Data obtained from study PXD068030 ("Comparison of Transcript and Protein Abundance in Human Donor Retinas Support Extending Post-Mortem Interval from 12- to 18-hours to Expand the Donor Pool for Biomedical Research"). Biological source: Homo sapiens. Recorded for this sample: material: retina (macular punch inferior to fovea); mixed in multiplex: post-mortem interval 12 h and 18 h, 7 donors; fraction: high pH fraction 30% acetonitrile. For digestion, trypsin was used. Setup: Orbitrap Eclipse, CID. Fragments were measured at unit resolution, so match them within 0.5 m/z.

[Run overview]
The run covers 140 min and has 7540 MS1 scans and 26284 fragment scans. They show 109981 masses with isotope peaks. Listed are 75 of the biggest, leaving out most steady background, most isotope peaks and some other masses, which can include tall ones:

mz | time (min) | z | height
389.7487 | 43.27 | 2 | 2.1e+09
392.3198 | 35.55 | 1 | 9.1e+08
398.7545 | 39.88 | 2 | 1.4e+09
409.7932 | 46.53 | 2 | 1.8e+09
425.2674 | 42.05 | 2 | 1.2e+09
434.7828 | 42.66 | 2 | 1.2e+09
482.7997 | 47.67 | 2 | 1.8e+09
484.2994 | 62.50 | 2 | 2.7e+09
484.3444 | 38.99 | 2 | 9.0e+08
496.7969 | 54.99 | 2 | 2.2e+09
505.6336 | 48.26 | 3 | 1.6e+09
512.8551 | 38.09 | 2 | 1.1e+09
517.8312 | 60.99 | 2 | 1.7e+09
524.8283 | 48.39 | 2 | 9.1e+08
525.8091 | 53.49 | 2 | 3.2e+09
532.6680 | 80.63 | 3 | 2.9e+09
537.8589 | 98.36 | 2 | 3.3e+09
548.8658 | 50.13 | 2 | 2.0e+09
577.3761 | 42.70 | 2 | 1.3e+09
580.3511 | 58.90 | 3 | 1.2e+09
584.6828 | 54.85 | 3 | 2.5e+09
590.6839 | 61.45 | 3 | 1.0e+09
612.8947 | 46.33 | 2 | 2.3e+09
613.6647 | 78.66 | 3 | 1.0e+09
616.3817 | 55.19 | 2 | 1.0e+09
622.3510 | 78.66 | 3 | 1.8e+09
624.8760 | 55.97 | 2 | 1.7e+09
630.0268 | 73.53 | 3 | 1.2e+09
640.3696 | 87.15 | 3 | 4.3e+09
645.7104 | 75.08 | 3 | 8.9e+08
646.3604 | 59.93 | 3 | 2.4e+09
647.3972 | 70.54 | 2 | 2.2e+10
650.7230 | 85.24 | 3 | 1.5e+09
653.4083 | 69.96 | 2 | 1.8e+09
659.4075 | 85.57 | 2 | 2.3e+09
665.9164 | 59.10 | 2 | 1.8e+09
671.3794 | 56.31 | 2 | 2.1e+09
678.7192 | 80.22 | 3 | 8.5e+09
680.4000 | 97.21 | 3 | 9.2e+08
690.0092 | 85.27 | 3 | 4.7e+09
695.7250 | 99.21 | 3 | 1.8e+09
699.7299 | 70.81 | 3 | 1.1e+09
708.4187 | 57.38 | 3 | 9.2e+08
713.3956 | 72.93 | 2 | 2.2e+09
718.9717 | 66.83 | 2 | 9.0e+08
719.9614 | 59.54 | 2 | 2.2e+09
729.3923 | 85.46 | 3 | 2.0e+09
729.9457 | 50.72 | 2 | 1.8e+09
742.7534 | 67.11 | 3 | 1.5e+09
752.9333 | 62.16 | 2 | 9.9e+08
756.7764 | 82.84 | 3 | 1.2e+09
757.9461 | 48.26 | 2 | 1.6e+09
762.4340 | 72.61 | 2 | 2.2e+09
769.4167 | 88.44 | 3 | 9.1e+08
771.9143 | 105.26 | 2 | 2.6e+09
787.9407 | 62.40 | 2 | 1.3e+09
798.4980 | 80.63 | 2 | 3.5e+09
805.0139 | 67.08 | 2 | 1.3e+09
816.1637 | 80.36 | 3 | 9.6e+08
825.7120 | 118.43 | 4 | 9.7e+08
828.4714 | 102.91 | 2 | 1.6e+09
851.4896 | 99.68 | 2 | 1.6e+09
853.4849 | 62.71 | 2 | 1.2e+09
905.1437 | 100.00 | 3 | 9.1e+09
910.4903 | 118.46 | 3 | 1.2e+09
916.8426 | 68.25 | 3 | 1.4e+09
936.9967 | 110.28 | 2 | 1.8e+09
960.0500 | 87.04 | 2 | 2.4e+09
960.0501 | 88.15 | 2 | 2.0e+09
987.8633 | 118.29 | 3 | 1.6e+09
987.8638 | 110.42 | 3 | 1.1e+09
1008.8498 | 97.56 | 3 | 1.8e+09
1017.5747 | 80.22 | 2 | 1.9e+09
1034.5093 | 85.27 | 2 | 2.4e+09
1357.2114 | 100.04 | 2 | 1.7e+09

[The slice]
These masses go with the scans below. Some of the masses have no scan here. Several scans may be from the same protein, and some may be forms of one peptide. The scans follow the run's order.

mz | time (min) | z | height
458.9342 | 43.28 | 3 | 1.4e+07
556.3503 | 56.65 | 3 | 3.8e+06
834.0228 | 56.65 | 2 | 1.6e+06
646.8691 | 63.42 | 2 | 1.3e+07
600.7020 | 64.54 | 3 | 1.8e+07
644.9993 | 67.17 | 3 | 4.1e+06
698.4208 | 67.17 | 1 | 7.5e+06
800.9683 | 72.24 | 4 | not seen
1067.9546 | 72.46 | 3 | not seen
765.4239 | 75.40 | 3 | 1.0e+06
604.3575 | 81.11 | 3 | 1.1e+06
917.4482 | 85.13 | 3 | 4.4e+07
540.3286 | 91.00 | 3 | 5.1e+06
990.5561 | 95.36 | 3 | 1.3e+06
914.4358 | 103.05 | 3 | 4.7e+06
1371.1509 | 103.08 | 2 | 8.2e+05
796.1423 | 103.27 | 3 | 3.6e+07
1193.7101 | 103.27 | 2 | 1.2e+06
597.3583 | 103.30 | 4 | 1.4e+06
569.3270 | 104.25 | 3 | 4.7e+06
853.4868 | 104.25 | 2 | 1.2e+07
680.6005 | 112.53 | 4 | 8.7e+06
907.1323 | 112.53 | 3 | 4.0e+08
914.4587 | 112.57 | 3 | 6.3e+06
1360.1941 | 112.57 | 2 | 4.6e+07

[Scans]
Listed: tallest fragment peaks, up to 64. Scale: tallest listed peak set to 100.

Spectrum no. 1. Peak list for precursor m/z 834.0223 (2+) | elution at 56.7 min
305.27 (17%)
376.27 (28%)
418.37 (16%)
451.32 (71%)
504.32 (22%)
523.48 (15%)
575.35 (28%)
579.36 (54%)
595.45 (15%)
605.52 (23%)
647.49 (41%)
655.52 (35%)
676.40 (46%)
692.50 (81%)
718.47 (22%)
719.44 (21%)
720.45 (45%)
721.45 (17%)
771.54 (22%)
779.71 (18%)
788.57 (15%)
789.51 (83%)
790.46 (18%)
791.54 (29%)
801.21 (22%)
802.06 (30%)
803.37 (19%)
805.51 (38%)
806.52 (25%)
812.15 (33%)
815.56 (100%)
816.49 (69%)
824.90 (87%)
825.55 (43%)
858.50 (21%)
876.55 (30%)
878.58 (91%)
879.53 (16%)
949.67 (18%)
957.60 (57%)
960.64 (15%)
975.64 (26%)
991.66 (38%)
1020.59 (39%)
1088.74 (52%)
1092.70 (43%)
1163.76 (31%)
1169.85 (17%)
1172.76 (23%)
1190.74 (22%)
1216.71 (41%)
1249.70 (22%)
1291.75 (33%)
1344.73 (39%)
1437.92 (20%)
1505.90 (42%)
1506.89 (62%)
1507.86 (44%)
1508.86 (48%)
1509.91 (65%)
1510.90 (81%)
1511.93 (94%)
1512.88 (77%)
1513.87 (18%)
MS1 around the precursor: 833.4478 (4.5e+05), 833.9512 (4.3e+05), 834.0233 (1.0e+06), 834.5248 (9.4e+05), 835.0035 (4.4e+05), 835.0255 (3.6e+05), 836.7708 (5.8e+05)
Marked peaks:
451.32,y1
579.36,y2
692.50,y3
791.54,y4
878.58,y5
991.66,y6
1092.70,y7
1163.76,y8
1291.75,y9
376.27,b1
504.32,b2
575.35,b3
676.40,b4
789.51,b5
876.55,b6
975.64,b7
1088.74,b8
1216.71,b9
771.54,b5-H2O
858.50,b6-H2O
957.60,b7-H2O
824.90,precursor-H2O 2+
790.46,b5 13C
879.53,y5 13C
Peptide call: (+304.21)-AQATISVLQK(+304.21)
Match confidence: 99%
Other candidates: none found

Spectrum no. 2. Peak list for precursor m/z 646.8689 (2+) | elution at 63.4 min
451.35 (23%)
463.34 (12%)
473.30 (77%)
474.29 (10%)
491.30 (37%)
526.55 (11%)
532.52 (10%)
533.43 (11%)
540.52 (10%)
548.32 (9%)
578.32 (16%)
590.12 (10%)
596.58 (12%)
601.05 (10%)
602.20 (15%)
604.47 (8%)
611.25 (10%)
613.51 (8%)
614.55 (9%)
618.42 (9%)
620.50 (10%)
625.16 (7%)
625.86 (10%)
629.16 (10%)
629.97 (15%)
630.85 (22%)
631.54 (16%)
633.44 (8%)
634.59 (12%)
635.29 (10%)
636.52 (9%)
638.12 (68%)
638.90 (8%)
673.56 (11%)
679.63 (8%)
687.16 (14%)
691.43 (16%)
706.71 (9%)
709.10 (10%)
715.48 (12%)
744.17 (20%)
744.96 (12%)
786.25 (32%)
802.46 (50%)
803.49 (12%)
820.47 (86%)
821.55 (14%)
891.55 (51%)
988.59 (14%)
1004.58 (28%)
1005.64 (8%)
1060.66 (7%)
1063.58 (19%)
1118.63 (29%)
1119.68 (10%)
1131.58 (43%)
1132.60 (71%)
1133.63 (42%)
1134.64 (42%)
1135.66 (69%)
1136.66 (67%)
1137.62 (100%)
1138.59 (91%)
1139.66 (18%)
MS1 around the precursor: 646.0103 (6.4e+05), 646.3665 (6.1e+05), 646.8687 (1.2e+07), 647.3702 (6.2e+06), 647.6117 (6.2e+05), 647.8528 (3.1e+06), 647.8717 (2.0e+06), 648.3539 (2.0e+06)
Marked peaks:
473.30,y4
602.20,y5
715.48,y6
802.46,y7
491.30,b1
578.32,b2
691.43,b3
820.47,b4
891.55,b5
1004.58,b6
1118.63,b7
463.34,a1
638.12,precursor-H2O 2+
474.29,y4 13C
803.49,y7 13C
821.55,b4 13C
1005.64,b6 13C
1119.68,b7 13C
Peptide call: (+304.21)-WSLEALNR
Match confidence: 99%
Other candidates: none found

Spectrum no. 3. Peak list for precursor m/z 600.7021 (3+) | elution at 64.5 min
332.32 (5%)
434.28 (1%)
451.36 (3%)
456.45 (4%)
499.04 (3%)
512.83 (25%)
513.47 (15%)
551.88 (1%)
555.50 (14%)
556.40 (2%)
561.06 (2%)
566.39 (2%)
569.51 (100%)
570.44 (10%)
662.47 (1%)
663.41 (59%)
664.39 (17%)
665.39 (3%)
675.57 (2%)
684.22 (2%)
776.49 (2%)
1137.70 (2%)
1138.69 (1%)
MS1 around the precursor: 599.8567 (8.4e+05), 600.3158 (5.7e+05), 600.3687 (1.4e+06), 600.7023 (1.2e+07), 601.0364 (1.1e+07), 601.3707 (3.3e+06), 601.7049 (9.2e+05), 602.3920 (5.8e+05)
Marked peaks:
451.36,y1
566.39,y2
663.41,y3
332.32,y3 2+
776.49,y4
512.83,b6 2+
1137.70,b7
569.51,b7 2+
664.39,y3 13C
1138.69,b7 13C
Peptide call: (+304.21)-ELHINLIPN(+0.98)K(+304.21)
Match confidence: 99%
Other candidates: none found

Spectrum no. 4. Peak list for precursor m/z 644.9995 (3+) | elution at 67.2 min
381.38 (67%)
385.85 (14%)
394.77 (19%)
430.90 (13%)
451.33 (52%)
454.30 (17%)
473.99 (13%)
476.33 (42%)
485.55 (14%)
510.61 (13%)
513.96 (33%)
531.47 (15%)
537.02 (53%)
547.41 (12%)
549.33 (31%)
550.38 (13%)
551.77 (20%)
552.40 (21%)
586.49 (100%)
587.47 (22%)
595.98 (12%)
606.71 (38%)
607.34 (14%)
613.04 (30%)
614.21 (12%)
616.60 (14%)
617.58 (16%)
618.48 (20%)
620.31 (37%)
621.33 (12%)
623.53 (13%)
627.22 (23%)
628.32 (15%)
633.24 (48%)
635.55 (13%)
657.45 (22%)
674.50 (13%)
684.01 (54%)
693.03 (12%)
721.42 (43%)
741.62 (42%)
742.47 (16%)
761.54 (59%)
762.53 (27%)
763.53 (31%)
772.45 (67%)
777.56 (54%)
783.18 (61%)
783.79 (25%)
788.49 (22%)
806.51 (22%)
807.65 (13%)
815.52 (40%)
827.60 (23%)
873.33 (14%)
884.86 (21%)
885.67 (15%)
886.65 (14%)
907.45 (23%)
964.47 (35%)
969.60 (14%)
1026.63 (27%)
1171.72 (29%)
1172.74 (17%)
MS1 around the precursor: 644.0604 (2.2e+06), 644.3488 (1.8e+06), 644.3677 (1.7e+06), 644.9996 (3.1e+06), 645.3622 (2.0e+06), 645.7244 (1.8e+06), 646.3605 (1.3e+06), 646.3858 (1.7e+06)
Marked peaks:
549.33,y4
620.31,y5
721.42,y6
907.45,y7
454.30,y7 2+
964.47,y8
618.48,b3
806.51,b5
969.60,b6
1026.63,b7
513.96,b7 2+
606.71,b8 2+
657.45,b9 2+
693.03,b10 2+
815.52,b12 2+
788.49,b5-H2O
684.01,b10-H2O 2+
550.38,y4 13C
621.33,y5 13C
807.65,b5 13C
Peptide call: (+304.21)-IVTSTYGWTANMER
Match confidence: 99%
Other candidates: none found

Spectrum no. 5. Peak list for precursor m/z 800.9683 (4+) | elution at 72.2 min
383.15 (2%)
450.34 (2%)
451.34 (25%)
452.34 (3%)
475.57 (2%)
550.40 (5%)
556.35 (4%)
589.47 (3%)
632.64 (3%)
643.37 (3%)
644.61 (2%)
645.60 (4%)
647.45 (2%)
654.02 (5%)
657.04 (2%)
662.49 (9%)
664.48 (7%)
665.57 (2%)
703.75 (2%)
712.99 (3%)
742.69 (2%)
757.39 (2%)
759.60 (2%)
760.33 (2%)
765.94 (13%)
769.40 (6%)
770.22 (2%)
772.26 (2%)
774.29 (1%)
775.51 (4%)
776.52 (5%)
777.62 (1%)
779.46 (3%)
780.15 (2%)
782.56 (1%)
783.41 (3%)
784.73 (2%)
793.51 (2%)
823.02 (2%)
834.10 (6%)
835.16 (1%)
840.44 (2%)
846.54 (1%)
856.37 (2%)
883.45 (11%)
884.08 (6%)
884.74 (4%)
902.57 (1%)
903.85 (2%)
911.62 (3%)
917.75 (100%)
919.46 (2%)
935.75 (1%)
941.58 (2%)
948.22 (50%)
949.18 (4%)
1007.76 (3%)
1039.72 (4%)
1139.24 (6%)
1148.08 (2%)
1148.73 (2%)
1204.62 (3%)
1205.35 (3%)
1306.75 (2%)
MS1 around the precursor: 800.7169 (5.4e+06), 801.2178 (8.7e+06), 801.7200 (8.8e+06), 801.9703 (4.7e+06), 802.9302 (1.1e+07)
Marked peaks:
451.34,y1
550.40,y2
664.48,y3
793.51,y4
1007.76,y6
662.49,b7 2+
712.99,b8 2+
834.10,b10 2+
883.45,b11 2+
948.22,b12 2+
1204.62,b17 2+
917.75,b20 3+
775.51,y4-H2O
776.52,y4-NH3
452.34,y1 13C
665.57,y3 13C
777.62,y4-NH3 13C
Peptide call: (+304.21)-TLTGK(+304.21)TITLEVEPSDTIENVK(+304.21)
Match confidence: 99%
Other candidates: none found

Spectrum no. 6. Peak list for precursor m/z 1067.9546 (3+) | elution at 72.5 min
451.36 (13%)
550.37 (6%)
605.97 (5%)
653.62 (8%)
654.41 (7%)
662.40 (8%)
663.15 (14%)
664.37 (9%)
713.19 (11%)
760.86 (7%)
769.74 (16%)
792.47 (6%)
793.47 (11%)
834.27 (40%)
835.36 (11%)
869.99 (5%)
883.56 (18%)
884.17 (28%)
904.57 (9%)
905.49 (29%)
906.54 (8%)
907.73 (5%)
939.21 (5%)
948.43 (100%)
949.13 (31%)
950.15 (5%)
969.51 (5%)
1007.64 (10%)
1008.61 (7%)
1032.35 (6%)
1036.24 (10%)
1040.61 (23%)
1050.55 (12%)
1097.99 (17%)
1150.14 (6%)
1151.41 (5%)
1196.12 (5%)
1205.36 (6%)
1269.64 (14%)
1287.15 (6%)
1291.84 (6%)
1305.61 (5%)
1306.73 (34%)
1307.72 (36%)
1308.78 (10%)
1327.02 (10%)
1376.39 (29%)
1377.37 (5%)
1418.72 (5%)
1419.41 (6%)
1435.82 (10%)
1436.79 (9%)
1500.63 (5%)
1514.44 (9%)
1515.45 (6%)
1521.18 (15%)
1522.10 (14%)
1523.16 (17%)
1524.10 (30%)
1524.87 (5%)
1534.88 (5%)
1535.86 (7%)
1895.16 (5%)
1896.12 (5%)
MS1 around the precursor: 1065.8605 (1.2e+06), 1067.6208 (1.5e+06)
Marked peaks: -
Peptide call: no reliable match

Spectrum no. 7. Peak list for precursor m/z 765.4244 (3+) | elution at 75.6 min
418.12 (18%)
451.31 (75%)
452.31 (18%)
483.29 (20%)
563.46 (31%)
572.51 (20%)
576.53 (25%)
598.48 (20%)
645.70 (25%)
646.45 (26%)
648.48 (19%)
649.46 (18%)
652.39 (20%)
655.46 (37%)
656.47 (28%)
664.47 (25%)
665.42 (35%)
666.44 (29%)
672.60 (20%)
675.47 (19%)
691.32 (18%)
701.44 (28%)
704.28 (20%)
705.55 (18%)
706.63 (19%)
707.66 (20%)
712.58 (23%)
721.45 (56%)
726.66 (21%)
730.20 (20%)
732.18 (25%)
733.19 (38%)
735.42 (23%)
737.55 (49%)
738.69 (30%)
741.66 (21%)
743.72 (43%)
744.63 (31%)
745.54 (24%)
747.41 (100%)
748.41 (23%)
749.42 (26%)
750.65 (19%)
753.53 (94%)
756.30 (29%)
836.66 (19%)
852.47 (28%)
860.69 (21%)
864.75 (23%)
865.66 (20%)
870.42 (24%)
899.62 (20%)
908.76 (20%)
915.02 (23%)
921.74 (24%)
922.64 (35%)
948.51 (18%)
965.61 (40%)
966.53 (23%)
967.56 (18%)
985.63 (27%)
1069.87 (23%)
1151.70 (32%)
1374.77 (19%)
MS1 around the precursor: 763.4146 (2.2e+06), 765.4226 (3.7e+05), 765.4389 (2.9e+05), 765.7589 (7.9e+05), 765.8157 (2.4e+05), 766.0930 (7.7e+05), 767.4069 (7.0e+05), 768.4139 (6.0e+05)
Marked peaks:
451.31,y1
598.48,y2
655.46,y3
985.63,y6
572.51,y8 2+
665.42,y10 2+
864.75,y14 2+
852.47,b5
965.61,b6
1151.70,b8
576.53,b8 2+
712.58,b11 2+
922.64,b15 2+
721.45,b4-H2O
646.45,b10-H2O 2+
452.31,y1 13C
966.53,b6 13C
Peptide call: (+304.21)-VYATILN(+0.98)AGTNTDGFK(+304.21)
Match confidence: 95%
Other candidates: none found

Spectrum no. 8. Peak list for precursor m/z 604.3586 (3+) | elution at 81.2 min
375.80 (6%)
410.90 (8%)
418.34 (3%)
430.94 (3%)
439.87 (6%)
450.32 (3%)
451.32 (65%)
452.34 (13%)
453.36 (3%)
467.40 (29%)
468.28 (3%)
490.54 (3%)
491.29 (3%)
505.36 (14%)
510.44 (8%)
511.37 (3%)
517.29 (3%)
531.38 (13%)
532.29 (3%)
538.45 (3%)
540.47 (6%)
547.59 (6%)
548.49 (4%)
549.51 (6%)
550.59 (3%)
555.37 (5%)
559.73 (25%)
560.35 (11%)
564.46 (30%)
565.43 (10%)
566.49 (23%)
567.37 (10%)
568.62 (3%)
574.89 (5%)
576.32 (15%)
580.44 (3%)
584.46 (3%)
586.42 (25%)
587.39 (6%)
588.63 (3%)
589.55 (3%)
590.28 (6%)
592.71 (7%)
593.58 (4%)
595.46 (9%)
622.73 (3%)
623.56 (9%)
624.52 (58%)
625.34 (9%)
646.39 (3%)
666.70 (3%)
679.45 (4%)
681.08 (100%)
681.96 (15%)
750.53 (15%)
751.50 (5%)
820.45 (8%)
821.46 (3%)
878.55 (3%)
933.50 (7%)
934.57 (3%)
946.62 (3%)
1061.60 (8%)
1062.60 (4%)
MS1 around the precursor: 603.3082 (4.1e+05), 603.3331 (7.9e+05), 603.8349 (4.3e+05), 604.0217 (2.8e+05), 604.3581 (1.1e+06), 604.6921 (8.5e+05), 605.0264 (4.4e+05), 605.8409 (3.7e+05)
Marked peaks:
451.32,y1
564.46,y2
750.53,y3
878.55,y4
820.45,b5
410.90,b5 2+
933.50,b6
467.40,b6 2+
1061.60,b7
531.38,b7 2+
624.52,b8 2+
681.08,b9 2+
491.29,a2
452.34,y1 13C
565.43,y2 13C
751.50,y3 13C
821.46,b5 13C
934.57,b6 13C
Peptide call: (+304.21)-DVTEAIQWIK(+304.21)
Match confidence: 99%
Other candidates: none found

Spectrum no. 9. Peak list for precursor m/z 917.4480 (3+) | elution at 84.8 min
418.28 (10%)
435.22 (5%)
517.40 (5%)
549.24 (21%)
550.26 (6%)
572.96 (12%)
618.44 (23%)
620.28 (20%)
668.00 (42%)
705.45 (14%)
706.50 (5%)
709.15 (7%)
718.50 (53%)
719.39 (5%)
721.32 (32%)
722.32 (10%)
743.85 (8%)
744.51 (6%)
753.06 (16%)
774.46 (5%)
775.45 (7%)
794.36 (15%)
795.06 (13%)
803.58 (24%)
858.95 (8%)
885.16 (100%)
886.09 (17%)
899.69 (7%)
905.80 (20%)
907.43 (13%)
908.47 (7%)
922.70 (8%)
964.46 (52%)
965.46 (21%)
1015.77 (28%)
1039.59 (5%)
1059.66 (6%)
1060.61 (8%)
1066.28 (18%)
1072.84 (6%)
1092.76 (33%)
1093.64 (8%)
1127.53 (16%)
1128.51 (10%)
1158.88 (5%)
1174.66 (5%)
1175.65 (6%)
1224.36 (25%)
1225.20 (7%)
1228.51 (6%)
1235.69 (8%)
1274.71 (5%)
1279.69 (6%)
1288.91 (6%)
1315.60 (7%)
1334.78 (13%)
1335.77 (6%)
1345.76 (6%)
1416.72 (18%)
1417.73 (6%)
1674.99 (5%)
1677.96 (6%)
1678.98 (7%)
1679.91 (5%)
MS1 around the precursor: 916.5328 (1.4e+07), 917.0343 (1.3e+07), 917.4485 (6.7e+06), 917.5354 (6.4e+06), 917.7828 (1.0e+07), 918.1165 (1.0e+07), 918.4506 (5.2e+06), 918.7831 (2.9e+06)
Relative to scan 4, the neutral mass is about 817.35 Da heavier. Shared peaks include that scan's b3, y4, y5, y6, y7 and y8. Shifted by that mass, divided by the ion's charge: scan 4's b7 2+ to 922.70 (b14 2+ here), b8 2+ to 1015.77 (b15 2+ here), b9 2+ to 1066.28 (b16 2+ here), b12 2+ to 1224.36 (b19 2+ here).
Marked peaks:
435.22,y3
549.24,y4
620.28,y5
721.32,y6
907.43,y7
964.46,y8
1127.53,y9
1228.51,y10
1315.60,y11
1416.72,y12
418.28,b1
517.40,b2
618.44,b3
705.45,b4
1235.69,b8
1334.78,b9
668.00,b9 2+
718.50,b10 2+
922.70,b14 2+
1015.77,b15 2+
1066.28,b16 2+
1224.36,b19 2+
1288.91,b20 2+
753.06,b11-H2O 2+
803.58,b12-H2O 2+
885.16,b13-H2O 2+
1092.76,b17-H2O 2+
1279.69,b20-H2O 2+
550.26,y4 13C
706.50,b4 13C
722.32,y6 13C
908.47,y7 13C
965.46,y8 13C
1128.51,y9 13C
1335.77,b9 13C
Peptide call: (+304.21)-LVTSPC(+57.02)C(+57.02)IVTSTYGWTANMER
Match confidence: 99%
Other candidates: none found

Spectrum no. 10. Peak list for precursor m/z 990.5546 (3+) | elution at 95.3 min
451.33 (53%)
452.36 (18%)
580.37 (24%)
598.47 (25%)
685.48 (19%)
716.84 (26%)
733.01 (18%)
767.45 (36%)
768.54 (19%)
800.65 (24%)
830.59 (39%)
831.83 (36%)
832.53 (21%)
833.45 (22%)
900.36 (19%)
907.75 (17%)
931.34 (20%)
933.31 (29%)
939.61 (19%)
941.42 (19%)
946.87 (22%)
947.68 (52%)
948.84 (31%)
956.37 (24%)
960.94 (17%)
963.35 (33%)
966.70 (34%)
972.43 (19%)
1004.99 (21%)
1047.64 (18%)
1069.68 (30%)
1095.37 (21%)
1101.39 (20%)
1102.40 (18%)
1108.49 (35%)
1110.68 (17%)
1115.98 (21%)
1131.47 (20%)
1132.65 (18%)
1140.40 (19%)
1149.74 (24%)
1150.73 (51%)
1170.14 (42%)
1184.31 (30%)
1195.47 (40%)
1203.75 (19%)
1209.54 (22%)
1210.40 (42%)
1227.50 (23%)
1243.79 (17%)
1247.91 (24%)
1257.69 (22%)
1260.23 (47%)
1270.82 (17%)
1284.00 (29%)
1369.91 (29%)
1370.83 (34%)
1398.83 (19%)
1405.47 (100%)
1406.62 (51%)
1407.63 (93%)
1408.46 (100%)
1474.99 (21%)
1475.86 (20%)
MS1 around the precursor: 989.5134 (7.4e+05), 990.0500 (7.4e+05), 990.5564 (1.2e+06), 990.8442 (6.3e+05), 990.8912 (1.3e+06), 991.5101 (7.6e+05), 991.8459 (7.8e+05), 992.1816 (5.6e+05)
Marked peaks:
451.33,y1
580.37,y2
1270.82,y5
1369.91,y6
800.65,y8 2+
1069.68,y12 2+
1227.50,y15 2+
1284.00,y16 2+
832.53,b5
947.68,b6
1110.68,b7
1257.69,b8
1370.83,b9
1131.47,b14 2+
1195.47,b15 2+
1260.23,b16 2+
452.36,y1 13C
948.84,b6 13C
Peptide call: (+304.21)-VLSLDDYFITEVEK(+304.21)EEK(+304.21)
Match confidence: 99%
Other candidates: none found

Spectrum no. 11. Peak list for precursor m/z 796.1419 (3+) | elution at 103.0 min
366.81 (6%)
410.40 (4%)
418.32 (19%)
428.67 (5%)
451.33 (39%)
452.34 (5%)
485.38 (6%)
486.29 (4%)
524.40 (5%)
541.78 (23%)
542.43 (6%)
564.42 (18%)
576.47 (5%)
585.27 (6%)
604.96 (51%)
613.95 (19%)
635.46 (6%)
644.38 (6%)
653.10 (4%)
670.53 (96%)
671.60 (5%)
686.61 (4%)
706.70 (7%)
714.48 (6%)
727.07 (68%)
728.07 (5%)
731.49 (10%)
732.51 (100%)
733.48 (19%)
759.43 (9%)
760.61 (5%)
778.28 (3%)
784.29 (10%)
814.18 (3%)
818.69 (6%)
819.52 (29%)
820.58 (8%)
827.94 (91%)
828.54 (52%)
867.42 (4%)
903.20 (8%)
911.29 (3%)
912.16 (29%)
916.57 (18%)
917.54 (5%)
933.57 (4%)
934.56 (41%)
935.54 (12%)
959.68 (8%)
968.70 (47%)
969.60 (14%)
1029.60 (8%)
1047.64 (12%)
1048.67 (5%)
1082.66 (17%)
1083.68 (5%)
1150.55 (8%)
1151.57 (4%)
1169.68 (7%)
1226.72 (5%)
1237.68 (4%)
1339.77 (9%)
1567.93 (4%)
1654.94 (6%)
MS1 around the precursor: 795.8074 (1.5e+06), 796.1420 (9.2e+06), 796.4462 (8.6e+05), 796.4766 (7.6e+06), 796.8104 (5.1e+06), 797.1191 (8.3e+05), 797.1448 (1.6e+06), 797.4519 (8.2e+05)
Marked peaks:
451.33,y1
564.42,y2
635.46,y3
732.51,y4
366.81,y4 2+
819.52,y5
410.40,y5 2+
934.56,y6
1047.64,y7
524.40,y7 2+
653.10,y10 2+
418.32,b1
644.38,b3
759.43,b4
1082.66,b7
541.78,b7 2+
1169.68,b8
585.27,b8 2+
1226.72,b9
613.95,b9 2+
1339.77,b10
670.53,b10 2+
727.07,b11 2+
1567.93,b12
784.29,b12 2+
1654.94,b13
827.94,b13 2+
912.16,b15 2+
968.70,b16 2+
714.48,y4-H2O
916.57,y6-H2O
1029.60,y7-H2O
576.47,b8-H2O 2+
604.96,b9-H2O 2+
903.20,b15-H2O 2+
959.68,b16-H2O 2+
731.49,a4
452.34,y1 13C
733.48,y4 13C
760.61,b4 13C
820.58,y5 13C
935.54,y6 13C
1048.67,y7 13C
1083.68,b7 13C
Peptide call: (+304.21)-LPEDPLLSGLLDSPALK(+304.21)
Match confidence: 99%
Other candidates: none found

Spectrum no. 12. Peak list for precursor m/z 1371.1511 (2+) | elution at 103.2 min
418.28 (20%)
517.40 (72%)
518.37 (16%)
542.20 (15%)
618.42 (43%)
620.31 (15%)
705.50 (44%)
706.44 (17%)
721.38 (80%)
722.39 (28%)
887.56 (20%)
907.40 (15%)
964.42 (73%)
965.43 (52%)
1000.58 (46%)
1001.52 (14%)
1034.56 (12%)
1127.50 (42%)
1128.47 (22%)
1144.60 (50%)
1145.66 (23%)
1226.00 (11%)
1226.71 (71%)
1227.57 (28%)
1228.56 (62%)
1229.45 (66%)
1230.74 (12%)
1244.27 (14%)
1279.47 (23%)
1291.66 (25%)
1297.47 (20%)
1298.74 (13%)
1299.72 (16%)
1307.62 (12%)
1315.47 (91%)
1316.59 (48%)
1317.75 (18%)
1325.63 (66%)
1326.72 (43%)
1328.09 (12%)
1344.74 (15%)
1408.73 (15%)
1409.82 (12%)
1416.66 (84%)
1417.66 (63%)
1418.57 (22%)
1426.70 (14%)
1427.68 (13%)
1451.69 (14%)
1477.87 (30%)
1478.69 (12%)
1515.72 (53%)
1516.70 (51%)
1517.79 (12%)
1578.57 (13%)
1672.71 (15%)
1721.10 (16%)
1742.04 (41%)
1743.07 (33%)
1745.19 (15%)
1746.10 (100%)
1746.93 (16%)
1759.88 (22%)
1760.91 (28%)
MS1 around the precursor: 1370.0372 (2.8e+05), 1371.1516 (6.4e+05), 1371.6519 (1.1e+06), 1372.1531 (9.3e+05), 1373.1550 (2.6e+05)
Relative to scan 9, the neutral mass is about 9.03 Da lighter. Shared peaks include that scan's y5, y6, y7, y8, y9, y10, y11 and y12. Shifted by that mass: that scan's b8 to 1226.71, b9 to 1325.63.
Marked peaks:
620.31,y5
721.38,y6
907.40,y7
964.42,y8
1127.50,y9
1228.56,y10
1315.47,y11
1416.66,y12
1515.72,y13
418.28,b1
517.40,b2
618.42,b3
705.50,b4
1226.71,b8
1325.63,b9
1426.70,b10
1307.62,b9-H2O
1408.73,b10-H2O
1759.88,b13-H2O
518.37,b2 13C
706.44,b4 13C
722.39,y6 13C
965.43,y8 13C
1128.47,y9 13C
1227.57,b8 13C
1316.59,y11 13C
1326.72,b9 13C
1409.82,b10-H2O 13C
1417.66,y12 13C
1427.68,b10 13C
1516.70,y13 13C
Peptide call: (+304.21)-LVTSPC(+57.02)C(+47.98)IVTSTYGWTANMER
Match confidence: 85%
Other candidates: none found

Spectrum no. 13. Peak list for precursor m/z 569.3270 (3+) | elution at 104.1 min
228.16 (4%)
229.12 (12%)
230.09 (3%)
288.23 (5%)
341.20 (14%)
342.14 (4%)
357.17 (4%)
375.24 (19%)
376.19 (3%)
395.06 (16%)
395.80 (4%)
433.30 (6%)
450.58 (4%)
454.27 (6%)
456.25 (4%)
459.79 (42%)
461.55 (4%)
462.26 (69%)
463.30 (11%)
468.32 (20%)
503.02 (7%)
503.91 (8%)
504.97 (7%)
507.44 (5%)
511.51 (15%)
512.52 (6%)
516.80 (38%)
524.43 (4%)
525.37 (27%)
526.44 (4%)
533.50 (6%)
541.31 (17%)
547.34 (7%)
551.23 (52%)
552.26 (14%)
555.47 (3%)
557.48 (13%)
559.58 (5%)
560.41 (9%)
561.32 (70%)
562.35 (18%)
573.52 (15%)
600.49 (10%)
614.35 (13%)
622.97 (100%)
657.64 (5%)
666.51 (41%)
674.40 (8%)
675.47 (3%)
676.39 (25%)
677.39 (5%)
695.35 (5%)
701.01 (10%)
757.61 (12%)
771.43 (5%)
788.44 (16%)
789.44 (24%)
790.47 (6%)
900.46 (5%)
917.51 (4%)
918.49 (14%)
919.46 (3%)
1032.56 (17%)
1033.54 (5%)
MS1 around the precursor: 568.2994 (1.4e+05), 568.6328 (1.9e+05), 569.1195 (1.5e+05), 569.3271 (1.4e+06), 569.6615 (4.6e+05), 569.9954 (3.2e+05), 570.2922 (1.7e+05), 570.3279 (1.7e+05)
Marked peaks:
288.23,y2
375.24,y3
462.26,y4
561.32,y5
674.40,y6
788.44,y7
395.06,y7 2+
917.51,y8
547.34,b2
676.39,b3
789.44,b4
918.49,b5
1032.56,b6
516.80,b6 2+
573.52,b7 2+
622.97,b8 2+
666.51,b9 2+
357.17,y3-H2O
701.01,b10-H2O 2+
757.61,b11-H2O 2+
376.19,y3 13C
463.30,y4 13C
562.35,y5 13C
675.47,y6 13C
677.39,b3 13C
790.47,b4 13C
919.46,b5 13C
1033.54,b6 13C
Peptide call: (+304.21)-LEELENLVSSLR
Match confidence: 99%
Other candidates: none found

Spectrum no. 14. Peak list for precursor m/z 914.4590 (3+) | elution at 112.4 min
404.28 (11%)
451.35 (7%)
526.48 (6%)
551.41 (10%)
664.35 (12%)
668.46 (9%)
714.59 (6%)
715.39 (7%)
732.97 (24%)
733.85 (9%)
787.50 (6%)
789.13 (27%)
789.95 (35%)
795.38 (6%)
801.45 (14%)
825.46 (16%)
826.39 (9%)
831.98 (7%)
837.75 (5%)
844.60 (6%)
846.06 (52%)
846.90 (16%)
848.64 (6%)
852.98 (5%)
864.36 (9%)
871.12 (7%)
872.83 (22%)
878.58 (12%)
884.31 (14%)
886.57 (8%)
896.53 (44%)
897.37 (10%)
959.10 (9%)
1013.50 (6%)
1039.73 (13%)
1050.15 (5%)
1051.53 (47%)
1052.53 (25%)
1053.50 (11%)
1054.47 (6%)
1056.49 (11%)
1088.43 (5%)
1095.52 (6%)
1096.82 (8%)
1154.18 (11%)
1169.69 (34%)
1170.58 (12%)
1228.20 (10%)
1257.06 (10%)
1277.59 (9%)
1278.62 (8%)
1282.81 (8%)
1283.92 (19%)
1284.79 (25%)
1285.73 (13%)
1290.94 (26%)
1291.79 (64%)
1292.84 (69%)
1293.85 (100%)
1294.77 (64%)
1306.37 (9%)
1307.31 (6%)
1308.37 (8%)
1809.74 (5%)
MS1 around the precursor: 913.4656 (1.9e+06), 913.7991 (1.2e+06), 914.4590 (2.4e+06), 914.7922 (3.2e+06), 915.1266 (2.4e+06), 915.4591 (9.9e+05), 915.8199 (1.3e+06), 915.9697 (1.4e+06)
Marked peaks:
825.46,y6
1051.53,y8
526.48,y8 2+
1277.59,y10
848.64,y13 2+
1809.74,y14
1039.73,y16 2+
1169.69,y18 2+
404.28,b1
551.41,b2
664.35,b3
795.38,b4
668.46,b8 2+
732.97,b9 2+
789.13,b10 2+
846.06,b11 2+
959.10,b13 2+
1154.18,b16 2+
1283.92,b18 2+
896.53,y14-H2O 2+
826.39,y6 13C
1052.53,y8 13C
1278.62,y10 13C
Peptide call: (+304.21)-VFIMDNC(+57.02)EELIPEYLNFIR with a sodium ion in place of a proton (+21.982 Da); the site is not settled
Match confidence: 90%
Other candidates: none found

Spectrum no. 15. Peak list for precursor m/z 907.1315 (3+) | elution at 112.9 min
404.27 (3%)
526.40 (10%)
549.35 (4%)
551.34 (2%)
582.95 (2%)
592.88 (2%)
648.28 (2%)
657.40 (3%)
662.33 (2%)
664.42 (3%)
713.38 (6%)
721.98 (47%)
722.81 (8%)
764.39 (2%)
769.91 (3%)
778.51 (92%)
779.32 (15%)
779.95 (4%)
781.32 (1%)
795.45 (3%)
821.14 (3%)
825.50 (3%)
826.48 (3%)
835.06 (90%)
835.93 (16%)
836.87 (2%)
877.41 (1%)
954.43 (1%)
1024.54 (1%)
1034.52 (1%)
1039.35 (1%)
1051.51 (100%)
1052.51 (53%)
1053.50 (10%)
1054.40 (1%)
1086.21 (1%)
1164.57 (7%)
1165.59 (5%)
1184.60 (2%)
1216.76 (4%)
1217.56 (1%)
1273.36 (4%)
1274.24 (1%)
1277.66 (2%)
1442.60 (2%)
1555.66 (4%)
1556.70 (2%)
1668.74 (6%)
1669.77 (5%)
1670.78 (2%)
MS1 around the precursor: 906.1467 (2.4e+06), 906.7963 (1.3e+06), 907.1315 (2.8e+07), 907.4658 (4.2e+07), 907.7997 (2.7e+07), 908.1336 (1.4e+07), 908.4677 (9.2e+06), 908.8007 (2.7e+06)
Against scan 14, the neutral mass is about 21.98 Da lighter. Shared peaks include that scan's b1, b2, b3, b4, y6, y8, y8 2+ and y10. Shifted by that mass, divided by the ion's charge: that scan's b8 2+ to 657.40, b9 2+ to 721.98, b10 2+ to 778.51, b11 2+ to 835.06, b18 2+ to 1273.36.
Marked peaks:
549.35,y4
662.33,y5
825.50,y6
954.43,y7
1051.51,y8
526.40,y8 2+
1164.57,y9
1277.66,y10
404.27,b1
551.34,b2
664.42,b3
795.45,b4
1024.54,b6
592.88,b7 2+
657.40,b8 2+
1442.60,b9
721.98,b9 2+
1555.66,b10
778.51,b10 2+
1668.74,b11
835.06,b11 2+
1216.76,b17 2+
1273.36,b18 2+
1052.51,y8 13C
1165.59,y9 13C
1556.70,b10 13C
1669.77,b11 13C
Peptide call: (+304.21)-VFIMDNC(+57.02)EELIPEYLNFIR
Match confidence: 99%
Other candidates: none found

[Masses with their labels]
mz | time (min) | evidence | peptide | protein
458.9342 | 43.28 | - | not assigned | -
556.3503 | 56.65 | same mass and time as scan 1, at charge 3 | (+304.21)-AQATISVLQK(+304.21) | NPTN
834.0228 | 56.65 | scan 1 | (+304.21)-AQATISVLQK(+304.21) | NPTN
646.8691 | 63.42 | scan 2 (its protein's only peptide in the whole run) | (+304.21)-WSLEALNR | RABL3 (rests on one peptide)
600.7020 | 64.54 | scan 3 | (+304.21)-ELHINLIPN(+0.98)K(+304.21) | HSP90AA1 (or a close relative)
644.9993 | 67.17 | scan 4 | (+304.21)-IVTSTYGWTANMER | HSP90AA1 (or a close relative)
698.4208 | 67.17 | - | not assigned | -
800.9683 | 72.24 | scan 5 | (+304.21)-TLTGK(+304.21)TITLEVEPSDTIENVK(+304.21) | UBA52 (or a close relative)
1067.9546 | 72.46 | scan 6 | not assigned | -
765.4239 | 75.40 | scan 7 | (+304.21)-VYATILN(+0.98)AGTNTDGFK(+304.21) | FASN
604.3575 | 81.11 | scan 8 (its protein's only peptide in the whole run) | (+304.21)-DVTEAIQWIK(+304.21) | SPTA1 (rests on one peptide)
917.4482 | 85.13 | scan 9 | (+304.21)-LVTSPC(+57.02)C(+57.02)IVTSTYGWTANMER | HSP90AA1
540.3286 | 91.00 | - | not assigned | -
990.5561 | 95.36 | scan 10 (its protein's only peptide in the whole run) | (+304.21)-VLSLDDYFITEVEK(+304.21)EEK(+304.21) | YLPM1 (rests on one peptide)
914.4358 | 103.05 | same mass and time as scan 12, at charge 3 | (+304.21)-LVTSPC(+57.02)C(+47.98)IVTSTYGWTANMER | HSP90AA1
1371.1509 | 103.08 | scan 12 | (+304.21)-LVTSPC(+57.02)C(+47.98)IVTSTYGWTANMER | HSP90AA1
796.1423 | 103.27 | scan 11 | (+304.21)-LPEDPLLSGLLDSPALK(+304.21) | FASN
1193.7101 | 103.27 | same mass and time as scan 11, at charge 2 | (+304.21)-LPEDPLLSGLLDSPALK(+304.21) | FASN
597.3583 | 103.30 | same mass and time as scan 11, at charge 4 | (+304.21)-LPEDPLLSGLLDSPALK(+304.21) | FASN
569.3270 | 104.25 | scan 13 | (+304.21)-LEELENLVSSLR | TNC
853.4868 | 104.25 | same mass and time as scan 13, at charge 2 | (+304.21)-LEELENLVSSLR | TNC
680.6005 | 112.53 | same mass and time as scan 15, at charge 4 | (+304.21)-VFIMDNC(+57.02)EELIPEYLNFIR | HSP90AA1
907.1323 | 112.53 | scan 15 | (+304.21)-VFIMDNC(+57.02)EELIPEYLNFIR | HSP90AA1
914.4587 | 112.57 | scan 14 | (+304.21)-VFIMDNC(+57.02)EELIPEYLNFIR + a sodium ion in place of a proton (+21.982 Da) (site open) | HSP90AA1
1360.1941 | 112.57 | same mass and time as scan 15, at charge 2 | (+304.21)-VFIMDNC(+57.02)EELIPEYLNFIR | HSP90AA1

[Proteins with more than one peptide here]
- Scans 3, 4, 9, 12, 14 and 15: 4 peptides of Heat shock protein HSP 90-alpha (HSP90AA1, P07900). These scans cover residues 75-84, 368-386 and 592-612 of its 732 residues. 2 of the peptides could also come from a close relative.
- Scans 7 and 11: 2 peptides of Fatty acid synthase (FASN, P49327). These scans cover residues 242-257 and 1209-1225 of its 2511 residues.